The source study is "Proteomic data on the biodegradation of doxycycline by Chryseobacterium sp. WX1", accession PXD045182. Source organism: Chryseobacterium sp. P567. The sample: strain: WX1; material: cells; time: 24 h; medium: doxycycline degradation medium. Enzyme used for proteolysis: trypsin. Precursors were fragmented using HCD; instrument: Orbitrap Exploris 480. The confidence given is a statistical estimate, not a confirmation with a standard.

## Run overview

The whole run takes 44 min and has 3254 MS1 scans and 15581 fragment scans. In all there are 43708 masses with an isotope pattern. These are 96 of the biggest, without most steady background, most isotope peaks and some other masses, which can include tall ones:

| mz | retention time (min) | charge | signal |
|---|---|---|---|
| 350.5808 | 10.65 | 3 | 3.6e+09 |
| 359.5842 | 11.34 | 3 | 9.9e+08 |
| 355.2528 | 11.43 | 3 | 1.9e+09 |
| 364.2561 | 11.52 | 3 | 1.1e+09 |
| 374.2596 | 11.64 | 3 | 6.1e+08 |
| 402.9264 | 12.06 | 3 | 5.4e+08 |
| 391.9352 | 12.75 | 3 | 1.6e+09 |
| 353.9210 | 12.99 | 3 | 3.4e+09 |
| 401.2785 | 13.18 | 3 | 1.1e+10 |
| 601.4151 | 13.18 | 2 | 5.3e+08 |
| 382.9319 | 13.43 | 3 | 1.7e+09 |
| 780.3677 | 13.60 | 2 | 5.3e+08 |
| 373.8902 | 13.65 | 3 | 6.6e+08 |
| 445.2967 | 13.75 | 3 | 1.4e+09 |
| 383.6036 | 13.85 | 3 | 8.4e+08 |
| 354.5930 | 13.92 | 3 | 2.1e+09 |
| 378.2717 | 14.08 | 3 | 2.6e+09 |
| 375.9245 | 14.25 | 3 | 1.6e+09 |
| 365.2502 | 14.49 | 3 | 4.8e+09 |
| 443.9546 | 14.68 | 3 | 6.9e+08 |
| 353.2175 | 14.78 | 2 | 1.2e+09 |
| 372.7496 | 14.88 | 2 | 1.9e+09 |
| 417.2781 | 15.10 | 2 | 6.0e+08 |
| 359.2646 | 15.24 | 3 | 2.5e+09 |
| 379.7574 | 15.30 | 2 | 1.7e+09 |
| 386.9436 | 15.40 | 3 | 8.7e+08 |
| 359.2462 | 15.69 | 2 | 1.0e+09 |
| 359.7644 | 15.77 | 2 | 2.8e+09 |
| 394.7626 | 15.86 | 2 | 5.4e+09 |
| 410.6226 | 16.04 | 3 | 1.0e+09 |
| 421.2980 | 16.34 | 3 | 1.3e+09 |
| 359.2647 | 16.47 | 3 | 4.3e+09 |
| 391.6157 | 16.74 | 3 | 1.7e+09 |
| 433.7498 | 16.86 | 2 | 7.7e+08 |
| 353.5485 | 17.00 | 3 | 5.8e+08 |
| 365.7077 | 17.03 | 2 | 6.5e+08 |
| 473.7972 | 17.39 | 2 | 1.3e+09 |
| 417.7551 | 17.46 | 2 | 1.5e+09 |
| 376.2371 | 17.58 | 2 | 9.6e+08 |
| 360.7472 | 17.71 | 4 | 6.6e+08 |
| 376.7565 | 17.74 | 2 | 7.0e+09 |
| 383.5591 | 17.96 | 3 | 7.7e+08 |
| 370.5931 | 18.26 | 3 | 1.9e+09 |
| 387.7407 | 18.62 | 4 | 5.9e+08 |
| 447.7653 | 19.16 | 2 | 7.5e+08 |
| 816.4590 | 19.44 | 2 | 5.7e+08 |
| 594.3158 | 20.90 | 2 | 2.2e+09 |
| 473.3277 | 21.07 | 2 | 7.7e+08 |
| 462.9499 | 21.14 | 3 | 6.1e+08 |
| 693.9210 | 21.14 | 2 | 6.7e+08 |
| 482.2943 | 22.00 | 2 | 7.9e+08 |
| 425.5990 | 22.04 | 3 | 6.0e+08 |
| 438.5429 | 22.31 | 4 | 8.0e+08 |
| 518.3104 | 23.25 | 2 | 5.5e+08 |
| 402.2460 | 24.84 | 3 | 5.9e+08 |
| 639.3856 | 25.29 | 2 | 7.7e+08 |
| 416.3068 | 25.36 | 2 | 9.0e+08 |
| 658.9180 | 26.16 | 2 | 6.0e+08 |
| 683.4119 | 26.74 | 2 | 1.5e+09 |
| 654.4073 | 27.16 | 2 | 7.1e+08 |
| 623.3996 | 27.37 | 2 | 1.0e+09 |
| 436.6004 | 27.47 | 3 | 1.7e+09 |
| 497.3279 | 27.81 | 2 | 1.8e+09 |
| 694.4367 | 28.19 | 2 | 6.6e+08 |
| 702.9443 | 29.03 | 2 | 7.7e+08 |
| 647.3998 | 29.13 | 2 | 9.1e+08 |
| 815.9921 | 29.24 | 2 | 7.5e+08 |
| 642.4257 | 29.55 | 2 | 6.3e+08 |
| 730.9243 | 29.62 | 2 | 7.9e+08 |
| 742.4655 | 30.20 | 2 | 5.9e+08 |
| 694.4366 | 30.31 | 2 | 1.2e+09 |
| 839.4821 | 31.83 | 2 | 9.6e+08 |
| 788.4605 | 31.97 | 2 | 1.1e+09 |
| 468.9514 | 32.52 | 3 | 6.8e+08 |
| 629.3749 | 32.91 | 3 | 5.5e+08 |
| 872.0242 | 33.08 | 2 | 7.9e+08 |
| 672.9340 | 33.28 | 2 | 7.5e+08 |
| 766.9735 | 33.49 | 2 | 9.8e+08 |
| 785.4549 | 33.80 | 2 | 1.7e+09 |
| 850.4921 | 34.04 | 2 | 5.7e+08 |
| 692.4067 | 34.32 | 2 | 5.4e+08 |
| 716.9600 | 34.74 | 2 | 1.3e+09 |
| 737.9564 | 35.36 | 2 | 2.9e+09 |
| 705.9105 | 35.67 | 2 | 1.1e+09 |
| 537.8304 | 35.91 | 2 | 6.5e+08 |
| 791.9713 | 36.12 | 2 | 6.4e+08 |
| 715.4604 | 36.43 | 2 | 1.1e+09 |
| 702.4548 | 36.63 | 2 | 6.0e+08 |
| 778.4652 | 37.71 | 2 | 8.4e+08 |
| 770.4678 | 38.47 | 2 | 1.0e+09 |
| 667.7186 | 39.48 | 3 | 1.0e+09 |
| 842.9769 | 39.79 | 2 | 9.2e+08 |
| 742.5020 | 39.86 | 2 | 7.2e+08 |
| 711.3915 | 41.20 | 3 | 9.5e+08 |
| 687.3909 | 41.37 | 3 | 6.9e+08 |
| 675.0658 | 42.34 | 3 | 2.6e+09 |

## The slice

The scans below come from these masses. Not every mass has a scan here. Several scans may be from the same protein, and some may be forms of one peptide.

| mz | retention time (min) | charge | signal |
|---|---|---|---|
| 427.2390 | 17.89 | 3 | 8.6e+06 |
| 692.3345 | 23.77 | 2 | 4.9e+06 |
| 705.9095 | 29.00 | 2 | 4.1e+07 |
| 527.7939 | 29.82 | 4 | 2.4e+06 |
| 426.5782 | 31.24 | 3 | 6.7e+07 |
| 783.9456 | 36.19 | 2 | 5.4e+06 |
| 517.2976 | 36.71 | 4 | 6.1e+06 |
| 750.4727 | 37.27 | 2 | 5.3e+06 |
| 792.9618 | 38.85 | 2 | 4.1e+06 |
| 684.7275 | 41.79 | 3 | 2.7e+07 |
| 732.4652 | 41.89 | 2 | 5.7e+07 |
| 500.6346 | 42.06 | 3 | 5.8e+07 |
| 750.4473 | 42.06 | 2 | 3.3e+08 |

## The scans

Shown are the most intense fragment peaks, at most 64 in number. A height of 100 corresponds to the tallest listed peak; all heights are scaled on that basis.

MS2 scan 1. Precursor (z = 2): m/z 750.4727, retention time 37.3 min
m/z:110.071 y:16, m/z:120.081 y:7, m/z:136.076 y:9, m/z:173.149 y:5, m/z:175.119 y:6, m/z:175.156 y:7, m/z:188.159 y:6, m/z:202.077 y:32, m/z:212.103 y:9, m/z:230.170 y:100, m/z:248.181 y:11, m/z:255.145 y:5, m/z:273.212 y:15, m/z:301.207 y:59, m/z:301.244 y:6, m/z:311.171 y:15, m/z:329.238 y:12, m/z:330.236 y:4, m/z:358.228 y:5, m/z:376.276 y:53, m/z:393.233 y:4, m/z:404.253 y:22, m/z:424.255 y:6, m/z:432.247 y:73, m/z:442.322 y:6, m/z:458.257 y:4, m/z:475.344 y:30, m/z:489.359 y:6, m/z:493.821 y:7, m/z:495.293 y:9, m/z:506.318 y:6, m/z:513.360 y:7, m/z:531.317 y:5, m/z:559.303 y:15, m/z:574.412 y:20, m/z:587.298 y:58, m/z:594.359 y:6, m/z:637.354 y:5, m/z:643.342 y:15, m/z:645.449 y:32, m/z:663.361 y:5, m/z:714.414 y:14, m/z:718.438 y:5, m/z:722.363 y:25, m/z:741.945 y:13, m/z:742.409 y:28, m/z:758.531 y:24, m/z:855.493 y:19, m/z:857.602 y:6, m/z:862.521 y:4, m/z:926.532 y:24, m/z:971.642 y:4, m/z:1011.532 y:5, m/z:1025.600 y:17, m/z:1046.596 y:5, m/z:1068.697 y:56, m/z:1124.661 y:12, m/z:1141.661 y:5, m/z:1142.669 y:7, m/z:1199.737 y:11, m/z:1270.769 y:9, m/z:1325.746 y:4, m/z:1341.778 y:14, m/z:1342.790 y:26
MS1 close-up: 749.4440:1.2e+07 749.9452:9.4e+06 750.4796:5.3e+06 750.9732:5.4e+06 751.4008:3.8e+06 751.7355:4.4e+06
Proposed peptide: (tmt)-AMPNVIAVVK(tmt)
Certainty: almost certain
Source protein: Purine nucleoside phosphorylase (EU348_01375, A0A411DHM4, Chryseobacterium indologenes)
Annotation:
  212.103 internal-PN
  230.170 tag ion
  273.212 a1+
  301.207 b1+
  311.171 internal-PNV
  376.276 y1+
  404.253 a2+
  424.255 internal-PNVI
  432.247 b2+
  475.344 y2+
  495.293 internal-PNVIA
  574.412 y3+
  594.359 internal-PNVIAV
  643.342 b4+
  645.449 y4+
  714.414 a5+
  742.409 b5+
  758.531 y5+
  855.493 b6+
  857.602 y6+
  926.532 b7+
  971.642 y7+
  1025.600 b8+
  1068.697 y8+
  1124.661 b9+
  1199.737 y9+

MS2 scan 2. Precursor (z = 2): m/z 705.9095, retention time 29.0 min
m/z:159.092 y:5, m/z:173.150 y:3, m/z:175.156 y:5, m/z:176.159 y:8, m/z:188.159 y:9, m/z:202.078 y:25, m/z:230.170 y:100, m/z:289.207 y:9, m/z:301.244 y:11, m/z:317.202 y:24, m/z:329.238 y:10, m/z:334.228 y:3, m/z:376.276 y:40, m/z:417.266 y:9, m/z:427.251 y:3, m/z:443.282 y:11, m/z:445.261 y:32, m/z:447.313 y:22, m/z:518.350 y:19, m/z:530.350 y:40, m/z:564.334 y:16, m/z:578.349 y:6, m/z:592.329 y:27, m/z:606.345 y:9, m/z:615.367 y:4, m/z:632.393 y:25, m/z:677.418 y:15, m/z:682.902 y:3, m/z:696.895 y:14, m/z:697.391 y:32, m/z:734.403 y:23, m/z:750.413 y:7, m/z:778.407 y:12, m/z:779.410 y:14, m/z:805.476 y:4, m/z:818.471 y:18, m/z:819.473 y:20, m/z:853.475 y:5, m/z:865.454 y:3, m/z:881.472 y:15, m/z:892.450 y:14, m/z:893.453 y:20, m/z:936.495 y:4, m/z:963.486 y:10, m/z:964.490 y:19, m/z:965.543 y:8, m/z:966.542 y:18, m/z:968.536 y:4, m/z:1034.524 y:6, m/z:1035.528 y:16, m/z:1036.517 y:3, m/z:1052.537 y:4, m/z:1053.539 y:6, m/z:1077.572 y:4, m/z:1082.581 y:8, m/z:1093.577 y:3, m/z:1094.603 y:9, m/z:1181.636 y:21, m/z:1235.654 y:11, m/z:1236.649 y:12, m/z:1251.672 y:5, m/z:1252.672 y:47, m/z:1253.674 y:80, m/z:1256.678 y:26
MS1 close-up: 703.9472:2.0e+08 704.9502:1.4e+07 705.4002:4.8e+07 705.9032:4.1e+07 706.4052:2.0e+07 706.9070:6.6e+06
Proposed peptide: (tmt)-VNYQFPGK(tmt)
Certainty: almost certain
Source protein: Gliding motility lipoprotein GldH (gldH, A0A411DRK2, Chryseobacterium indologenes)
Annotation:
  230.170 tag ion
  301.244 a1+
  329.238 b1+
  376.276 y1+
  443.282 b2+
  530.350 y3+
  578.349 a3+
  606.345 b3+
  677.418 y4+
  697.391 parent-NH3++
  734.403 b4+
  805.476 y5+
  853.475 a5+
  881.472 b5+
  968.536 y6+
  1082.581 y7+

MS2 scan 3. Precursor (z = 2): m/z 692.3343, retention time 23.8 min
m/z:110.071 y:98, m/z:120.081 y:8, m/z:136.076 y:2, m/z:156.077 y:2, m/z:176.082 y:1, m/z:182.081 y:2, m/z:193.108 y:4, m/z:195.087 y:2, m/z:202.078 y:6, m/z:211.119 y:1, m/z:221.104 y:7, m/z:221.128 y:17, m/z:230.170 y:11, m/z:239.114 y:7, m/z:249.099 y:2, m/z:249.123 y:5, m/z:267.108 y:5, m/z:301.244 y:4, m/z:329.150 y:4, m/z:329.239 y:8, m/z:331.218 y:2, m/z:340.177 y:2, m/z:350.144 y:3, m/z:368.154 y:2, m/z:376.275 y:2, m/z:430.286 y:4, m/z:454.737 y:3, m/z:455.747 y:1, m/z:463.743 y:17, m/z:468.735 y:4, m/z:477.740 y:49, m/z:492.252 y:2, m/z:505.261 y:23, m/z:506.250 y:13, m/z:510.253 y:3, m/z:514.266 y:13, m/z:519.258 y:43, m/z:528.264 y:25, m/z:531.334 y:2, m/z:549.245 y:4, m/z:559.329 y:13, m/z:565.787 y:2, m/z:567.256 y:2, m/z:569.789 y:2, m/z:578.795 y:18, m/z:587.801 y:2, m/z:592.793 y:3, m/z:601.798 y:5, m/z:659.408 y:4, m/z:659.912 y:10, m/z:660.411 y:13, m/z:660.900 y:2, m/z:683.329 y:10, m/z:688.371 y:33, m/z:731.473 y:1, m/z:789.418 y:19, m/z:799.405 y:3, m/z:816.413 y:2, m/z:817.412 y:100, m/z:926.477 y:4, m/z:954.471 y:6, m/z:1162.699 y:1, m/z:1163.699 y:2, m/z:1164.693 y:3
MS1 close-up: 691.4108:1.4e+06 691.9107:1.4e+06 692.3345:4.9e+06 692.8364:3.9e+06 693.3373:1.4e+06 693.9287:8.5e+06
Proposed peptide: (tmt)-VTEEEHTFY
Certainty: almost certain
Source protein: TerB family tellurite resistance protein (EG352_21675, A0A1Z3VXM0, Chryseobacterium indologenes)
Annotation:
  110.071 imm(H)
  120.081 imm(F)
  136.076 imm(Y)
  182.081 y1+
  211.119 internal-HT-CO
  221.104 internal-HT-H2O
  221.128 internal-TF-CO
  230.170 tag ion
  239.114 internal-HT
  249.099 internal-EH-H2O
  249.123 internal-TF
  267.108 internal-EH
  301.244 a1+
  329.150 y2+
  329.239 b1+
  350.144 internal-EHT-H2O
  368.154 internal-EHT
  430.286 b2+
  468.735 b6-H2O++
  477.740 b6++
  519.258 b7-H2O++
  528.264 b7++
  531.334 a3+
  549.245 y4-H2O+
  559.329 b3+
  567.256 y4+
  592.793 b8-H2O++
  601.798 b8++
  683.329 parent-H2O++
  688.371 b4+
  789.418 a5+
  799.405 b5-H2O+
  817.412 b5+
  926.477 a6+
  954.471 b6+

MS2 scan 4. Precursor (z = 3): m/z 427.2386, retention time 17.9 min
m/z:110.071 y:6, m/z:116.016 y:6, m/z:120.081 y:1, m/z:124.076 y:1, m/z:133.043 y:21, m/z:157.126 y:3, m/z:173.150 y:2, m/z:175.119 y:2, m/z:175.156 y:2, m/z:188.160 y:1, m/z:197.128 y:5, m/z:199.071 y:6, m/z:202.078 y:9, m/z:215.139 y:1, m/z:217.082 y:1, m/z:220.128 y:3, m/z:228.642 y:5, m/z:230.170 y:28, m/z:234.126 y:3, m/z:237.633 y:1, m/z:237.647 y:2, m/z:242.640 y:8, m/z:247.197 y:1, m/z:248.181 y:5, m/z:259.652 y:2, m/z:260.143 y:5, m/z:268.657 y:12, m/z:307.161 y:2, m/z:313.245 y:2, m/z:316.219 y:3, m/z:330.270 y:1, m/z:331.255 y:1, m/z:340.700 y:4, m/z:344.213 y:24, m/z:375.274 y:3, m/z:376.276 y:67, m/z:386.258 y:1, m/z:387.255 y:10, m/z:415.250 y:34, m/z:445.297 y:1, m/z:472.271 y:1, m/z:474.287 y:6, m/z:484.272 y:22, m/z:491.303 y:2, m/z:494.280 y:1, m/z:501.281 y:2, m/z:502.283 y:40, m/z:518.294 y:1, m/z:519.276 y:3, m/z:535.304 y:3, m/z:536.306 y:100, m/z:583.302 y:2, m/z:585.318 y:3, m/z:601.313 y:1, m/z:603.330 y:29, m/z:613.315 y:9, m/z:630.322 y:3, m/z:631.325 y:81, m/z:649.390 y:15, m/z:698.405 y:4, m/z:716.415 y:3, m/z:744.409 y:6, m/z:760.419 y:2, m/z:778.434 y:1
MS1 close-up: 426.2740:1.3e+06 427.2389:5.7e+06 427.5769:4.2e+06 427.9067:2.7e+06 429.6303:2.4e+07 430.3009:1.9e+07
Proposed peptide: (tmt)-NASELC(cam)K(tmt)
Certainty: highly likely
Source protein: ornithine aminotransferase (rocD, A0AAD0YWK2, Chryseobacterium indologenes)
Annotation:
  133.043 imm(C(cam))
  199.071 internal-SE-H2O
  217.082 internal-SE
  230.170 tag ion
  260.143 y2-NH3++
  268.657 y2++
  316.219 a1+
  344.213 b1+
  376.276 y1+
  387.255 a2+
  415.250 b2+
  474.287 a3+
  484.272 b3-H2O+
  502.283 b3+
  518.294 y2-H2O+
  519.276 y2-NH3+
  536.306 y2+
  603.330 a4+
  613.315 b4-H2O+
  631.325 b4+
  649.390 y3+
  716.415 a5+
  744.409 b5+
  760.419 y4-H2O+
  778.434 y4+

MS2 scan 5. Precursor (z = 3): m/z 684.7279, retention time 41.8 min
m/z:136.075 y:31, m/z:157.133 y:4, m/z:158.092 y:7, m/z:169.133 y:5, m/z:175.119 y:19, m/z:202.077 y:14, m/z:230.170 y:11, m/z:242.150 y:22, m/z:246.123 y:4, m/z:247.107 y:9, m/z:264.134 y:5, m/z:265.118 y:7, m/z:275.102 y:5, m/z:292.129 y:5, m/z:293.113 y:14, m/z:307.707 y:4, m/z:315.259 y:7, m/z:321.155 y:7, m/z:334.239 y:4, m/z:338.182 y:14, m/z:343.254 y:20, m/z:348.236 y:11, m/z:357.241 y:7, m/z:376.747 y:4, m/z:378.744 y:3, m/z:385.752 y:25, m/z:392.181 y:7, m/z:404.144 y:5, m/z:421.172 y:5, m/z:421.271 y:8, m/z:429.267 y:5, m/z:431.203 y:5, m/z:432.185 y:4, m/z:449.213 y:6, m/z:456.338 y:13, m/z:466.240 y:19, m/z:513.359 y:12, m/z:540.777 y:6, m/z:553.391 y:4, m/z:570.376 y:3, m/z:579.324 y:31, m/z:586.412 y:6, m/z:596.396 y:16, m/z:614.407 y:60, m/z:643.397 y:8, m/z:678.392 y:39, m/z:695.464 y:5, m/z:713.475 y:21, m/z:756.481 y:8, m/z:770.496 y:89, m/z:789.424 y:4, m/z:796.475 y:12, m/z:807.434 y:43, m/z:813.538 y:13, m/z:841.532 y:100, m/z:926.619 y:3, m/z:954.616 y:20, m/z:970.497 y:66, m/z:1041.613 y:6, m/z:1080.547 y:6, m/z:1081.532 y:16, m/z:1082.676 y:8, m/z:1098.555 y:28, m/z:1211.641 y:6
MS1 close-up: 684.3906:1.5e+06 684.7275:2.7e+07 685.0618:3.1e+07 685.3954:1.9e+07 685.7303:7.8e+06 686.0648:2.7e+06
Proposed peptide: (tmt)-IIGTVGALQYEVIQYR
Certainty: almost certain
Source protein: Peptide chain release factor 3 (prfC, A0A411DLG4, Chryseobacterium indologenes)
Annotation:
  136.075 imm(Y)
  158.092 y1-NH3+
  175.119 y1+
  230.170 tag ion
  242.150 internal-LQ
  264.134 internal-QY-CO
  265.118 internal-YE-CO
  275.102 internal-YE-H2O
  292.129 internal-QY
  293.113 internal-YE
  315.259 a1+
  321.155 y2-NH3+
  338.182 y2+
  343.254 b1+
  392.181 internal-YEV
  421.172 internal-QYE
  449.213 y3-NH3+
  456.338 b2+
  466.240 y3+
  513.359 b3+
  540.777 y8-H2O++
  579.324 y4+
  586.412 a4+
  596.396 b4-H2O+
  614.407 b4+
  678.392 y5+
  695.464 b5-H2O+
  713.475 b5+
  770.496 b6+
  789.424 y6-H2O+
  807.434 y6+
  813.538 a7+
  841.532 b7+
  926.619 a8+
  954.616 b8+
  970.497 y7+
  1080.547 y8-H2O+
  1081.532 y8-NH3+
  1082.676 b9+
  1098.555 y8+
  1211.641 y9+

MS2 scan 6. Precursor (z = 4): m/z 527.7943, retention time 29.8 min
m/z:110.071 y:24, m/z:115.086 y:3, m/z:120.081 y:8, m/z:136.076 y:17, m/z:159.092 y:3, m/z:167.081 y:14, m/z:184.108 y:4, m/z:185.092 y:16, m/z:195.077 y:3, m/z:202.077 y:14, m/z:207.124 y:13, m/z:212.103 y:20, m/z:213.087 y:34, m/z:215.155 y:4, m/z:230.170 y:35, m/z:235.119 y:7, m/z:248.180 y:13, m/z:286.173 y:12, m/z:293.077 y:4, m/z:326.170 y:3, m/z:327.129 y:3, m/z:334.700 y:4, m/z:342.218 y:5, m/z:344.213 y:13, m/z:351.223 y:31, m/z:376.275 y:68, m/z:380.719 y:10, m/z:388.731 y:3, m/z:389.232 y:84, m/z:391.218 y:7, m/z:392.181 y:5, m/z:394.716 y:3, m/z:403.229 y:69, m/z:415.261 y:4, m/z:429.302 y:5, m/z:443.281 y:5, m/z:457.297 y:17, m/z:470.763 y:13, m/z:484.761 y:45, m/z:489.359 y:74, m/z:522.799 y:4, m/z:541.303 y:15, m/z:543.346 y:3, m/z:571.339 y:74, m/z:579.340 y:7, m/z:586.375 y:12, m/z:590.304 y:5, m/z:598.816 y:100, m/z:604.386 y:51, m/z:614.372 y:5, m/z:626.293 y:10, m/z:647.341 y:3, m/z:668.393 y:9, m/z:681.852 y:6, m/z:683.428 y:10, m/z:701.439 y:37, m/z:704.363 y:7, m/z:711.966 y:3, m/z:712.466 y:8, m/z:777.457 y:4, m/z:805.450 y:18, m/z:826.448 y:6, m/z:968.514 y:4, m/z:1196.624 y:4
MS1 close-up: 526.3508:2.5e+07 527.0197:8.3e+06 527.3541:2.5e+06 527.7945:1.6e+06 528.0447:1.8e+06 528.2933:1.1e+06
Proposed peptide: (tmt)-NINPHYLDPNPDLK(tmt)
Certainty: more likely than not
Close rivals: (tmt)-NLNPHYLDPNPDLK(tmt) (less likely)
The I/L forms fit the peaks equally well.
Source protein: Dipeptidase PepE (pepE, A0A411DQ97, Chryseobacterium indologenes)
Annotation, assuming the first:
  110.071 imm(H)
  136.076 imm(Y)
  184.108 internal-NP-CO
  185.092 internal-DP-CO
  207.124 internal-PH-CO
  212.103 internal-NP
  213.087 internal-DP
  230.170 tag ion
  235.119 internal-PH
  326.170 internal-LDP
  327.129 internal-DPN
  342.218 y4-H2O++
  344.213 b1+
  351.223 y4++
  376.275 y1+
  392.181 internal-YLD
  394.716 b5-NH3++
  403.229 b5++
  429.302 a2+
  457.297 b2+
  484.761 b6++
  489.359 y2+
  541.303 b7++
  543.346 a3+
  571.339 b3+
  586.375 y3-H2O+
  590.304 b8-NH3++
  598.816 b8++
  604.386 y3+
  626.293 internal-PHYLD
  647.341 b9++
  668.393 b4+
  683.428 y4-H2O+
  701.439 y4+
  704.363 b10++
  777.457 a5+
  805.450 b5+
  968.514 b6+
  1196.624 b8+

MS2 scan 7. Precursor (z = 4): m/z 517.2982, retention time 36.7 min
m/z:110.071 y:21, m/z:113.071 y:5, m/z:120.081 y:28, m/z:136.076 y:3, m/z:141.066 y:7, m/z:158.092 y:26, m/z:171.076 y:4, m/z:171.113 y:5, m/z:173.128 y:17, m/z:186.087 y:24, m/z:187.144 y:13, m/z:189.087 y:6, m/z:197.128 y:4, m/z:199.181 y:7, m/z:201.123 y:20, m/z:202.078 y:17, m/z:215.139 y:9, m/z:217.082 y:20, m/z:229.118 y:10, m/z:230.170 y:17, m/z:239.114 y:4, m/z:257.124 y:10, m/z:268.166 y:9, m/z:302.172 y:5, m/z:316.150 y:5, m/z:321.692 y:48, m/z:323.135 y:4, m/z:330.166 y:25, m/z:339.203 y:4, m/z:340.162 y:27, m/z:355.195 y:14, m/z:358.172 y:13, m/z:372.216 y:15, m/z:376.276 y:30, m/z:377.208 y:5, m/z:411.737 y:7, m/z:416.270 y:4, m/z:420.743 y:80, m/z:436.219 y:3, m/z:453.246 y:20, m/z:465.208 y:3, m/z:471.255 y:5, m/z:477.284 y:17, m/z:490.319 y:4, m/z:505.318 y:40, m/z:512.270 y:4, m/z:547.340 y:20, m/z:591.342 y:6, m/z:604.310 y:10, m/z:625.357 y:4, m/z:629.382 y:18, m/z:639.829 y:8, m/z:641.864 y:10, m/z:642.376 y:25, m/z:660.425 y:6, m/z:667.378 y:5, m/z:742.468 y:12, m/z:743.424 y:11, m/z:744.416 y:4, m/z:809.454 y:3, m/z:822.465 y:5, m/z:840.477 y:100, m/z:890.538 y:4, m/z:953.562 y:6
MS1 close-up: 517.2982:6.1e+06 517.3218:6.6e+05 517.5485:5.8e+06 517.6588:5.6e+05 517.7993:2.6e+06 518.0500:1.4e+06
Proposed peptide: NAATILTVTDIIPTHEK(tmt)
Certainty: almost certain
Source protein: Uridine phosphorylase (deoD, A0A411DPN0, Chryseobacterium indologenes)
Annotation:
  110.071 imm(H)
  158.092 a2+
  173.128 internal-TV-CO
  186.087 b2+
  187.144 internal-TI-CO
  189.087 internal-TD-CO
  197.128 internal-TI-H2O
  201.123 internal-TV
  215.139 internal-TI
  217.082 internal-TD
  229.118 internal-DI
  230.170 tag ion
  239.114 b3-H2O+
  257.124 b3+
  302.172 internal-TVT
  316.150 internal-VTD
  321.692 y3++
  330.166 internal-TDI
  340.162 b4-H2O+
  358.172 b4+
  372.216 y4++
  376.276 y1+
  411.737 y5-H2O++
  420.743 y5++
  453.246 b5-H2O+
  465.208 internal-PTHE
  471.255 b5+
  477.284 y6++
  505.318 y2+
  591.342 y8++
  625.357 y3-NH3+
  641.864 y9++
  642.376 y3+
  667.378 b7-H2O+
  743.424 y4+
  822.465 y5-H2O+
  840.477 y5+
  953.562 y6+

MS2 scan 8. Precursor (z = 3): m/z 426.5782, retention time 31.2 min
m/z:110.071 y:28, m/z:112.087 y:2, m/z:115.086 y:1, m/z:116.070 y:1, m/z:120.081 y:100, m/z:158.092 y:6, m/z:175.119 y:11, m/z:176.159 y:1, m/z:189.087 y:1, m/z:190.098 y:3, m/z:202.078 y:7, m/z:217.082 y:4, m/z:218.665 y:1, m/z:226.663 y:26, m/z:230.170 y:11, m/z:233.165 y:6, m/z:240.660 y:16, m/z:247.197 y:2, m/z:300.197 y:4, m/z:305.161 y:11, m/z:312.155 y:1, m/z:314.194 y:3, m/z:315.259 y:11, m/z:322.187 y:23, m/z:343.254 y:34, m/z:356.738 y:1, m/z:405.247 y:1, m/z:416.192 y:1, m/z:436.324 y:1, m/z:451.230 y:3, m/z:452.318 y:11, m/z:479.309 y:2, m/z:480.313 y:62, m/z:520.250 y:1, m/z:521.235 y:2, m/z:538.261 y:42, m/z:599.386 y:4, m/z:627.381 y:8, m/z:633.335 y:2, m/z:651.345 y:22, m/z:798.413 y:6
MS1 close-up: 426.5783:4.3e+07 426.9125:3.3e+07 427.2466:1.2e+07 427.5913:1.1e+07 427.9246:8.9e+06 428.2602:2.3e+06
Proposed peptide: (tmt)-LHFISEFR
Certainty: almost certain
Source protein: Peptide chain release factor 3 (prfC, A0A411DLG4, Chryseobacterium indologenes)
Annotation:
  110.071 imm(H)
  112.087 imm(R-NH3)
  120.081 imm(F)
  158.092 y1-NH3+
  175.119 y1+
  189.087 internal-SE-CO
  217.082 internal-SE
  230.170 tag ion
  240.660 b2++
  305.161 y2-NH3+
  314.194 b3++
  315.259 a1+
  322.187 y2+
  343.254 b1+
  405.247 b5-H2O++
  451.230 y3+
  452.318 a2+
  480.313 b2+
  520.250 y4-H2O+
  521.235 y4-NH3+
  538.261 y4+
  599.386 a3+
  627.381 b3+
  633.335 y5-H2O+
  651.345 y5+
  798.413 y6+

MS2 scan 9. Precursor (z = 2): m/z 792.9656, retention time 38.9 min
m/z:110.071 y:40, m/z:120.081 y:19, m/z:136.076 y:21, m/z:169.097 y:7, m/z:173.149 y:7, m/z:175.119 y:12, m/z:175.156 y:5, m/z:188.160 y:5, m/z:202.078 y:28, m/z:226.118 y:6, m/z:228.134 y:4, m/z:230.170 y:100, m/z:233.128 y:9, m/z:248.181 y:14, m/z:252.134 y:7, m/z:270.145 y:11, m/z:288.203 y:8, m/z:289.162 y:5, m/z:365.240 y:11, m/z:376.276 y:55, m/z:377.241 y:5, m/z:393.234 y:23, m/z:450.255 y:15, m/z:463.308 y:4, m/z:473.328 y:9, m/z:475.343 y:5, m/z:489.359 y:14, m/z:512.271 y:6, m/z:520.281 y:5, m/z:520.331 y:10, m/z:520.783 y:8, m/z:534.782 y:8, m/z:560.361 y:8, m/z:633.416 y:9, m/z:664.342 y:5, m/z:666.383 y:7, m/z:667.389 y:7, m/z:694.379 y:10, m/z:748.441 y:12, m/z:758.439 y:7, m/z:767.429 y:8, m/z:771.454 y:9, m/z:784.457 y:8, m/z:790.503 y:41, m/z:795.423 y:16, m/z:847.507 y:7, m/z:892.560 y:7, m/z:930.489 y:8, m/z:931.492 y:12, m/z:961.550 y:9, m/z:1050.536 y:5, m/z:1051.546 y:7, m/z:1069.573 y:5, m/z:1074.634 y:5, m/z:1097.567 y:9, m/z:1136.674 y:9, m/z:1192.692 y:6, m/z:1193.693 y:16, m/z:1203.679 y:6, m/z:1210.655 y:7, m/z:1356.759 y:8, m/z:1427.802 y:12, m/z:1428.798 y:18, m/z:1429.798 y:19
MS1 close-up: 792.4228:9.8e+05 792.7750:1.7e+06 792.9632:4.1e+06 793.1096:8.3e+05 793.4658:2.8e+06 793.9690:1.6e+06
Proposed peptide: (tmt)-YGPFTPGFIK(tmt)
Certainty: almost certain
Source protein: ornithine aminotransferase (rocD, A0AAD0YWK2, Chryseobacterium indologenes)
Annotation:
  120.081 imm(F)
  136.076 imm(Y)
  230.170 tag ion
  365.240 a1+
  376.276 y1+
  393.234 b1+
  450.255 b2+
  489.359 y2+
  666.383 a4+
  694.379 b4+
  767.429 a5+
  784.457 parent-NH3++
  790.503 y5+
  795.423 b5+
  931.492 b7-H2O+
  1192.692 y9+

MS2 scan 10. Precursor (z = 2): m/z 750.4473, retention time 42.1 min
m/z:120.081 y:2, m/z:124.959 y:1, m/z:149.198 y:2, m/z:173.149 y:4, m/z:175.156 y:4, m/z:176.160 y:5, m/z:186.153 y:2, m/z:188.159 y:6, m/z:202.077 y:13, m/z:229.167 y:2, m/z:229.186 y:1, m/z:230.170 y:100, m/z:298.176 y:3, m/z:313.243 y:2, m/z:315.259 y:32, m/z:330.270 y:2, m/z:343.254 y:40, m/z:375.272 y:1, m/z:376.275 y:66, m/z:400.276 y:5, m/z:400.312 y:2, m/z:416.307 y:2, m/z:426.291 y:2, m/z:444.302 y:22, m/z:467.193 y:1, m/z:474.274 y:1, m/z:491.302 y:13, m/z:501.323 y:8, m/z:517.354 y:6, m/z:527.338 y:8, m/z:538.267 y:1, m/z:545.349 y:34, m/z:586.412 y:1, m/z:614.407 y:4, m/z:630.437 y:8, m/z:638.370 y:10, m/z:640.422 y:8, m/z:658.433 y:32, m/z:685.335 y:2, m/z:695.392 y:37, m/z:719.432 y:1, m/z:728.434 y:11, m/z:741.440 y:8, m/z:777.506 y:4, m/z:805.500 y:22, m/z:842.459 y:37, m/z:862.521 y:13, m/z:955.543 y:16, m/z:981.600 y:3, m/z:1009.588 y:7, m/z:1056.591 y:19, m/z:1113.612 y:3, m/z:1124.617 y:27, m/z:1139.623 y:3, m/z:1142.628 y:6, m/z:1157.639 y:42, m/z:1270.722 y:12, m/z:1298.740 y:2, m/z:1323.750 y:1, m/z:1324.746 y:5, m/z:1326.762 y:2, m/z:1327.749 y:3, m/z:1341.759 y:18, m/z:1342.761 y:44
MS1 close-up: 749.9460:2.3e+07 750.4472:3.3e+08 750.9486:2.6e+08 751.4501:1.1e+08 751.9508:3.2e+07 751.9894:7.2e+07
Proposed peptide: (tmt)-ITTLFGFDK(tmt)
Certainty: almost certain
Source protein: ornithine aminotransferase (rocD, A0AAD0YWK2, Chryseobacterium indologenes)
Annotation:
  120.081 imm(F)
  230.170 tag ion
  315.259 a1+
  343.254 b1+
  376.275 y1+
  416.307 a2+
  426.291 b2-H2O+
  444.302 b2+
  467.193 internal-FGFD
  474.274 y2-NH3+
  491.302 y2+
  517.354 a3+
  527.338 b3-H2O+
  545.349 b3+
  630.437 a4+
  638.370 y3+
  640.422 b4-H2O+
  658.433 b4+
  695.392 y4+
  741.440 parent-H2O++
  777.506 a5+
  805.500 b5+
  842.459 y5+
  862.521 b6+
  955.543 y6+
  981.600 a7+
  1009.588 b7+
  1056.591 y7+
  1124.617 b8+
  1139.623 y8-H2O+
  1157.639 y8+

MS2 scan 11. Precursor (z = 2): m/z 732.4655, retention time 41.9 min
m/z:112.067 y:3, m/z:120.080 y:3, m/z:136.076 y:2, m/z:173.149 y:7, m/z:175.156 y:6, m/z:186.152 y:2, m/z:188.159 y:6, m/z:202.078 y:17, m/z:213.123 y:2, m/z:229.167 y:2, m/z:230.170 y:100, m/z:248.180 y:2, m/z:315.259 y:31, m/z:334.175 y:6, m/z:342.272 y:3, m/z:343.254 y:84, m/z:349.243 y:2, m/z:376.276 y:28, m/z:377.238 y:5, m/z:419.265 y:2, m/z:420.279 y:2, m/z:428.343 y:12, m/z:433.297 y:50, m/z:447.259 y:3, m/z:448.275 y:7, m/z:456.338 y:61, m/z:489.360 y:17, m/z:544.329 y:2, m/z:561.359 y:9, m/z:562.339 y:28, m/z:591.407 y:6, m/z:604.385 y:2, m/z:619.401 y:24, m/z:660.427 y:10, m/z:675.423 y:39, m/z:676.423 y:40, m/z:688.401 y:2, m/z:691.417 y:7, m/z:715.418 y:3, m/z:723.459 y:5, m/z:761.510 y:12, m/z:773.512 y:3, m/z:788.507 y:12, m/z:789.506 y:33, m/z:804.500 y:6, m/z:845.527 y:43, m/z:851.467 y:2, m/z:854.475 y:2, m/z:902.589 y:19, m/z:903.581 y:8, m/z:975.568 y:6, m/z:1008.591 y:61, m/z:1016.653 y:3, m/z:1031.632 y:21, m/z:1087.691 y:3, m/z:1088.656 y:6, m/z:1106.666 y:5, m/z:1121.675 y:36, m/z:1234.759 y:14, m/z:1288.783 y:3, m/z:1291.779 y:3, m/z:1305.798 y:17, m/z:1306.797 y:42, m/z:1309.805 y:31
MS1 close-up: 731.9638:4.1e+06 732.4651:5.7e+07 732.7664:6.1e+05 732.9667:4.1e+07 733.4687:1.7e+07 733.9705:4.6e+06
Proposed peptide: (tmt)-LIYGILEGK(tmt)
Certainty: almost certain
Source protein: Purine nucleoside phosphorylase (EU348_01375, A0A411DHM4, Chryseobacterium indologenes)
Annotation:
  136.076 imm(Y)
  230.170 tag ion
  315.259 a1+
  334.175 internal-IYG
  343.254 b1+
  376.276 y1+
  428.343 a2+
  433.297 y2+
  447.259 internal-IYGI
  456.338 b2+
  544.329 y3-H2O+
  562.339 y3+
  591.407 a3+
  619.401 b3+
  675.423 y4+
  676.423 b4+
  723.459 parent-H2O++
  761.510 a5+
  788.507 y5+
  789.506 b5+
  845.527 y6+
  902.589 b6+
  1008.591 y7+
  1031.632 b7+
  1088.656 b8+
  1121.675 y8+

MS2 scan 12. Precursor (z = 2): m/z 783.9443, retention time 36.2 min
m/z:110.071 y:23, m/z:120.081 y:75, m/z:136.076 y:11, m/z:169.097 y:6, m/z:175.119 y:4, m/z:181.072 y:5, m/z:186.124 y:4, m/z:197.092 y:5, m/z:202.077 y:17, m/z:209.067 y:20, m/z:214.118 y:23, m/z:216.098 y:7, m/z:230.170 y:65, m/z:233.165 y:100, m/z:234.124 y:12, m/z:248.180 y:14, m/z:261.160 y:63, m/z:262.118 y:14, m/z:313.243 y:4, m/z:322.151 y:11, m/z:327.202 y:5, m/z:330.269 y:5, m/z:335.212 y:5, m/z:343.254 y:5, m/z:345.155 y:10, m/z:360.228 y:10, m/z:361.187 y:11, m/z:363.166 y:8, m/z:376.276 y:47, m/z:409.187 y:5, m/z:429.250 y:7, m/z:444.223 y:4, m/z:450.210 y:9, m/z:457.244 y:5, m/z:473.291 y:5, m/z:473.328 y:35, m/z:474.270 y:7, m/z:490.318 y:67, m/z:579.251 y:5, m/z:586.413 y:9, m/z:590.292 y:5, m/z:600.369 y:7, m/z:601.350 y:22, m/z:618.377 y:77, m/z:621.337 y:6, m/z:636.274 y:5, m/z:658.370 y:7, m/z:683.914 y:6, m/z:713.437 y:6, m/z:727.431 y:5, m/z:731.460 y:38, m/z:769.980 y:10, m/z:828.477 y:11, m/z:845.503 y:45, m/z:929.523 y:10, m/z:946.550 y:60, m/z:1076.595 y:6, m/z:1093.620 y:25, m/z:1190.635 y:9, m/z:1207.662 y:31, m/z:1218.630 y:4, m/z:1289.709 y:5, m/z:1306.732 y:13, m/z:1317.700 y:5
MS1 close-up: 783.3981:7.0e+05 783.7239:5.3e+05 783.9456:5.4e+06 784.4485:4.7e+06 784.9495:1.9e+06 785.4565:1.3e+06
Proposed peptide: FIVNFTNLQNK(tmt)
Certainty: almost certain
Source protein: Gliding motility lipoprotein GldH (gldH, A0A411DRK2, Chryseobacterium indologenes)
Annotation:
  120.081 imm(F)
  186.124 internal-VN-CO
  214.118 internal-VN
  216.098 internal-TN
  230.170 tag ion
  233.165 a2+
  234.124 internal-NF-CO
  261.160 b2+
  262.118 internal-NF
  327.202 internal-IVN
  345.155 internal-NFT-H2O
  360.228 b3+
  361.187 internal-VNF
  363.166 internal-NFT
  376.276 y1+
  457.244 b4-NH3+
  473.291 y2-NH3+
  474.270 b4+
  490.318 y2+
  600.369 y3-H2O+
  601.350 y3-NH3+
  618.377 y3+
  621.337 b5+
  731.460 y4+
  828.477 y5-NH3+
  845.503 y5+
  929.523 y6-NH3+
  946.550 y6+
  1076.595 y7-NH3+
  1093.620 y7+
  1190.635 y8-NH3+
  1207.662 y8+
  1289.709 y9-NH3+
  1306.732 y9+

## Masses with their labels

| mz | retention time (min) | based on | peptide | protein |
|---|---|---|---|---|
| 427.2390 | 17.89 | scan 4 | (tmt)-NASELC(cam)K(tmt) | rocD |
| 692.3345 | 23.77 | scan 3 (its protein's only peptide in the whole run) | (tmt)-VTEEEHTFY | TerB family tellurite resistance protein (A0A1Z3VXM0) (rests on one peptide) |
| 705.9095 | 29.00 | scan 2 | (tmt)-VNYQFPGK(tmt) | gldH |
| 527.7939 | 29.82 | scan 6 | (tmt)-NINPHYLDPNPDLK(tmt) (I or L uncertain) | pepE |
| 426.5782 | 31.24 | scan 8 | (tmt)-LHFISEFR | prfC |
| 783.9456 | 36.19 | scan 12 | FIVNFTNLQNK(tmt) | gldH |
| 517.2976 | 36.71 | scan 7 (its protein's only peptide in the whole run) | NAATILTVTDIIPTHEK(tmt) | deoD (rests on one peptide) |
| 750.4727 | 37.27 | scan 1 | (tmt)-AMPNVIAVVK(tmt) | Purine nucleoside phosphorylase (A0A411DHM4) |
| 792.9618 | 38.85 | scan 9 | (tmt)-YGPFTPGFIK(tmt) | rocD |
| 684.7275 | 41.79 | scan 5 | (tmt)-IIGTVGALQYEVIQYR | prfC |
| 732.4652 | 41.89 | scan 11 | (tmt)-LIYGILEGK(tmt) | Purine nucleoside phosphorylase (A0A411DHM4) |
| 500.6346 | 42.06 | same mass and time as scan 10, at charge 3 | (tmt)-ITTLFGFDK(tmt) | rocD |
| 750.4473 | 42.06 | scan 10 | (tmt)-ITTLFGFDK(tmt) | rocD |

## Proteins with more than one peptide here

- Scans 1 and 11: 2 peptides of Purine nucleoside phosphorylase (EU348_01375, A0A411DHM4, Chryseobacterium indologenes). These scans cover residues 63-71 and 255-264 of its 271 residues.
- Scans 2 and 12: 2 peptides of Gliding motility lipoprotein GldH (gldH, A0A411DRK2, Chryseobacterium indologenes). These scans cover residues 71-81 and 116-123 of its 154 residues.
- Scans 4, 9 and 10: 3 peptides of ornithine aminotransferase (rocD, A0AAD0YWK2, Chryseobacterium indologenes). These scans cover residues 97-105, 167-176 and 220-226 of its 416 residues.
- Scans 5 and 8: 2 peptides of Peptide chain release factor 3 (prfC, A0A411DLG4, Chryseobacterium indologenes). These scans cover residues 435-450 and 522-529 of its 531 residues.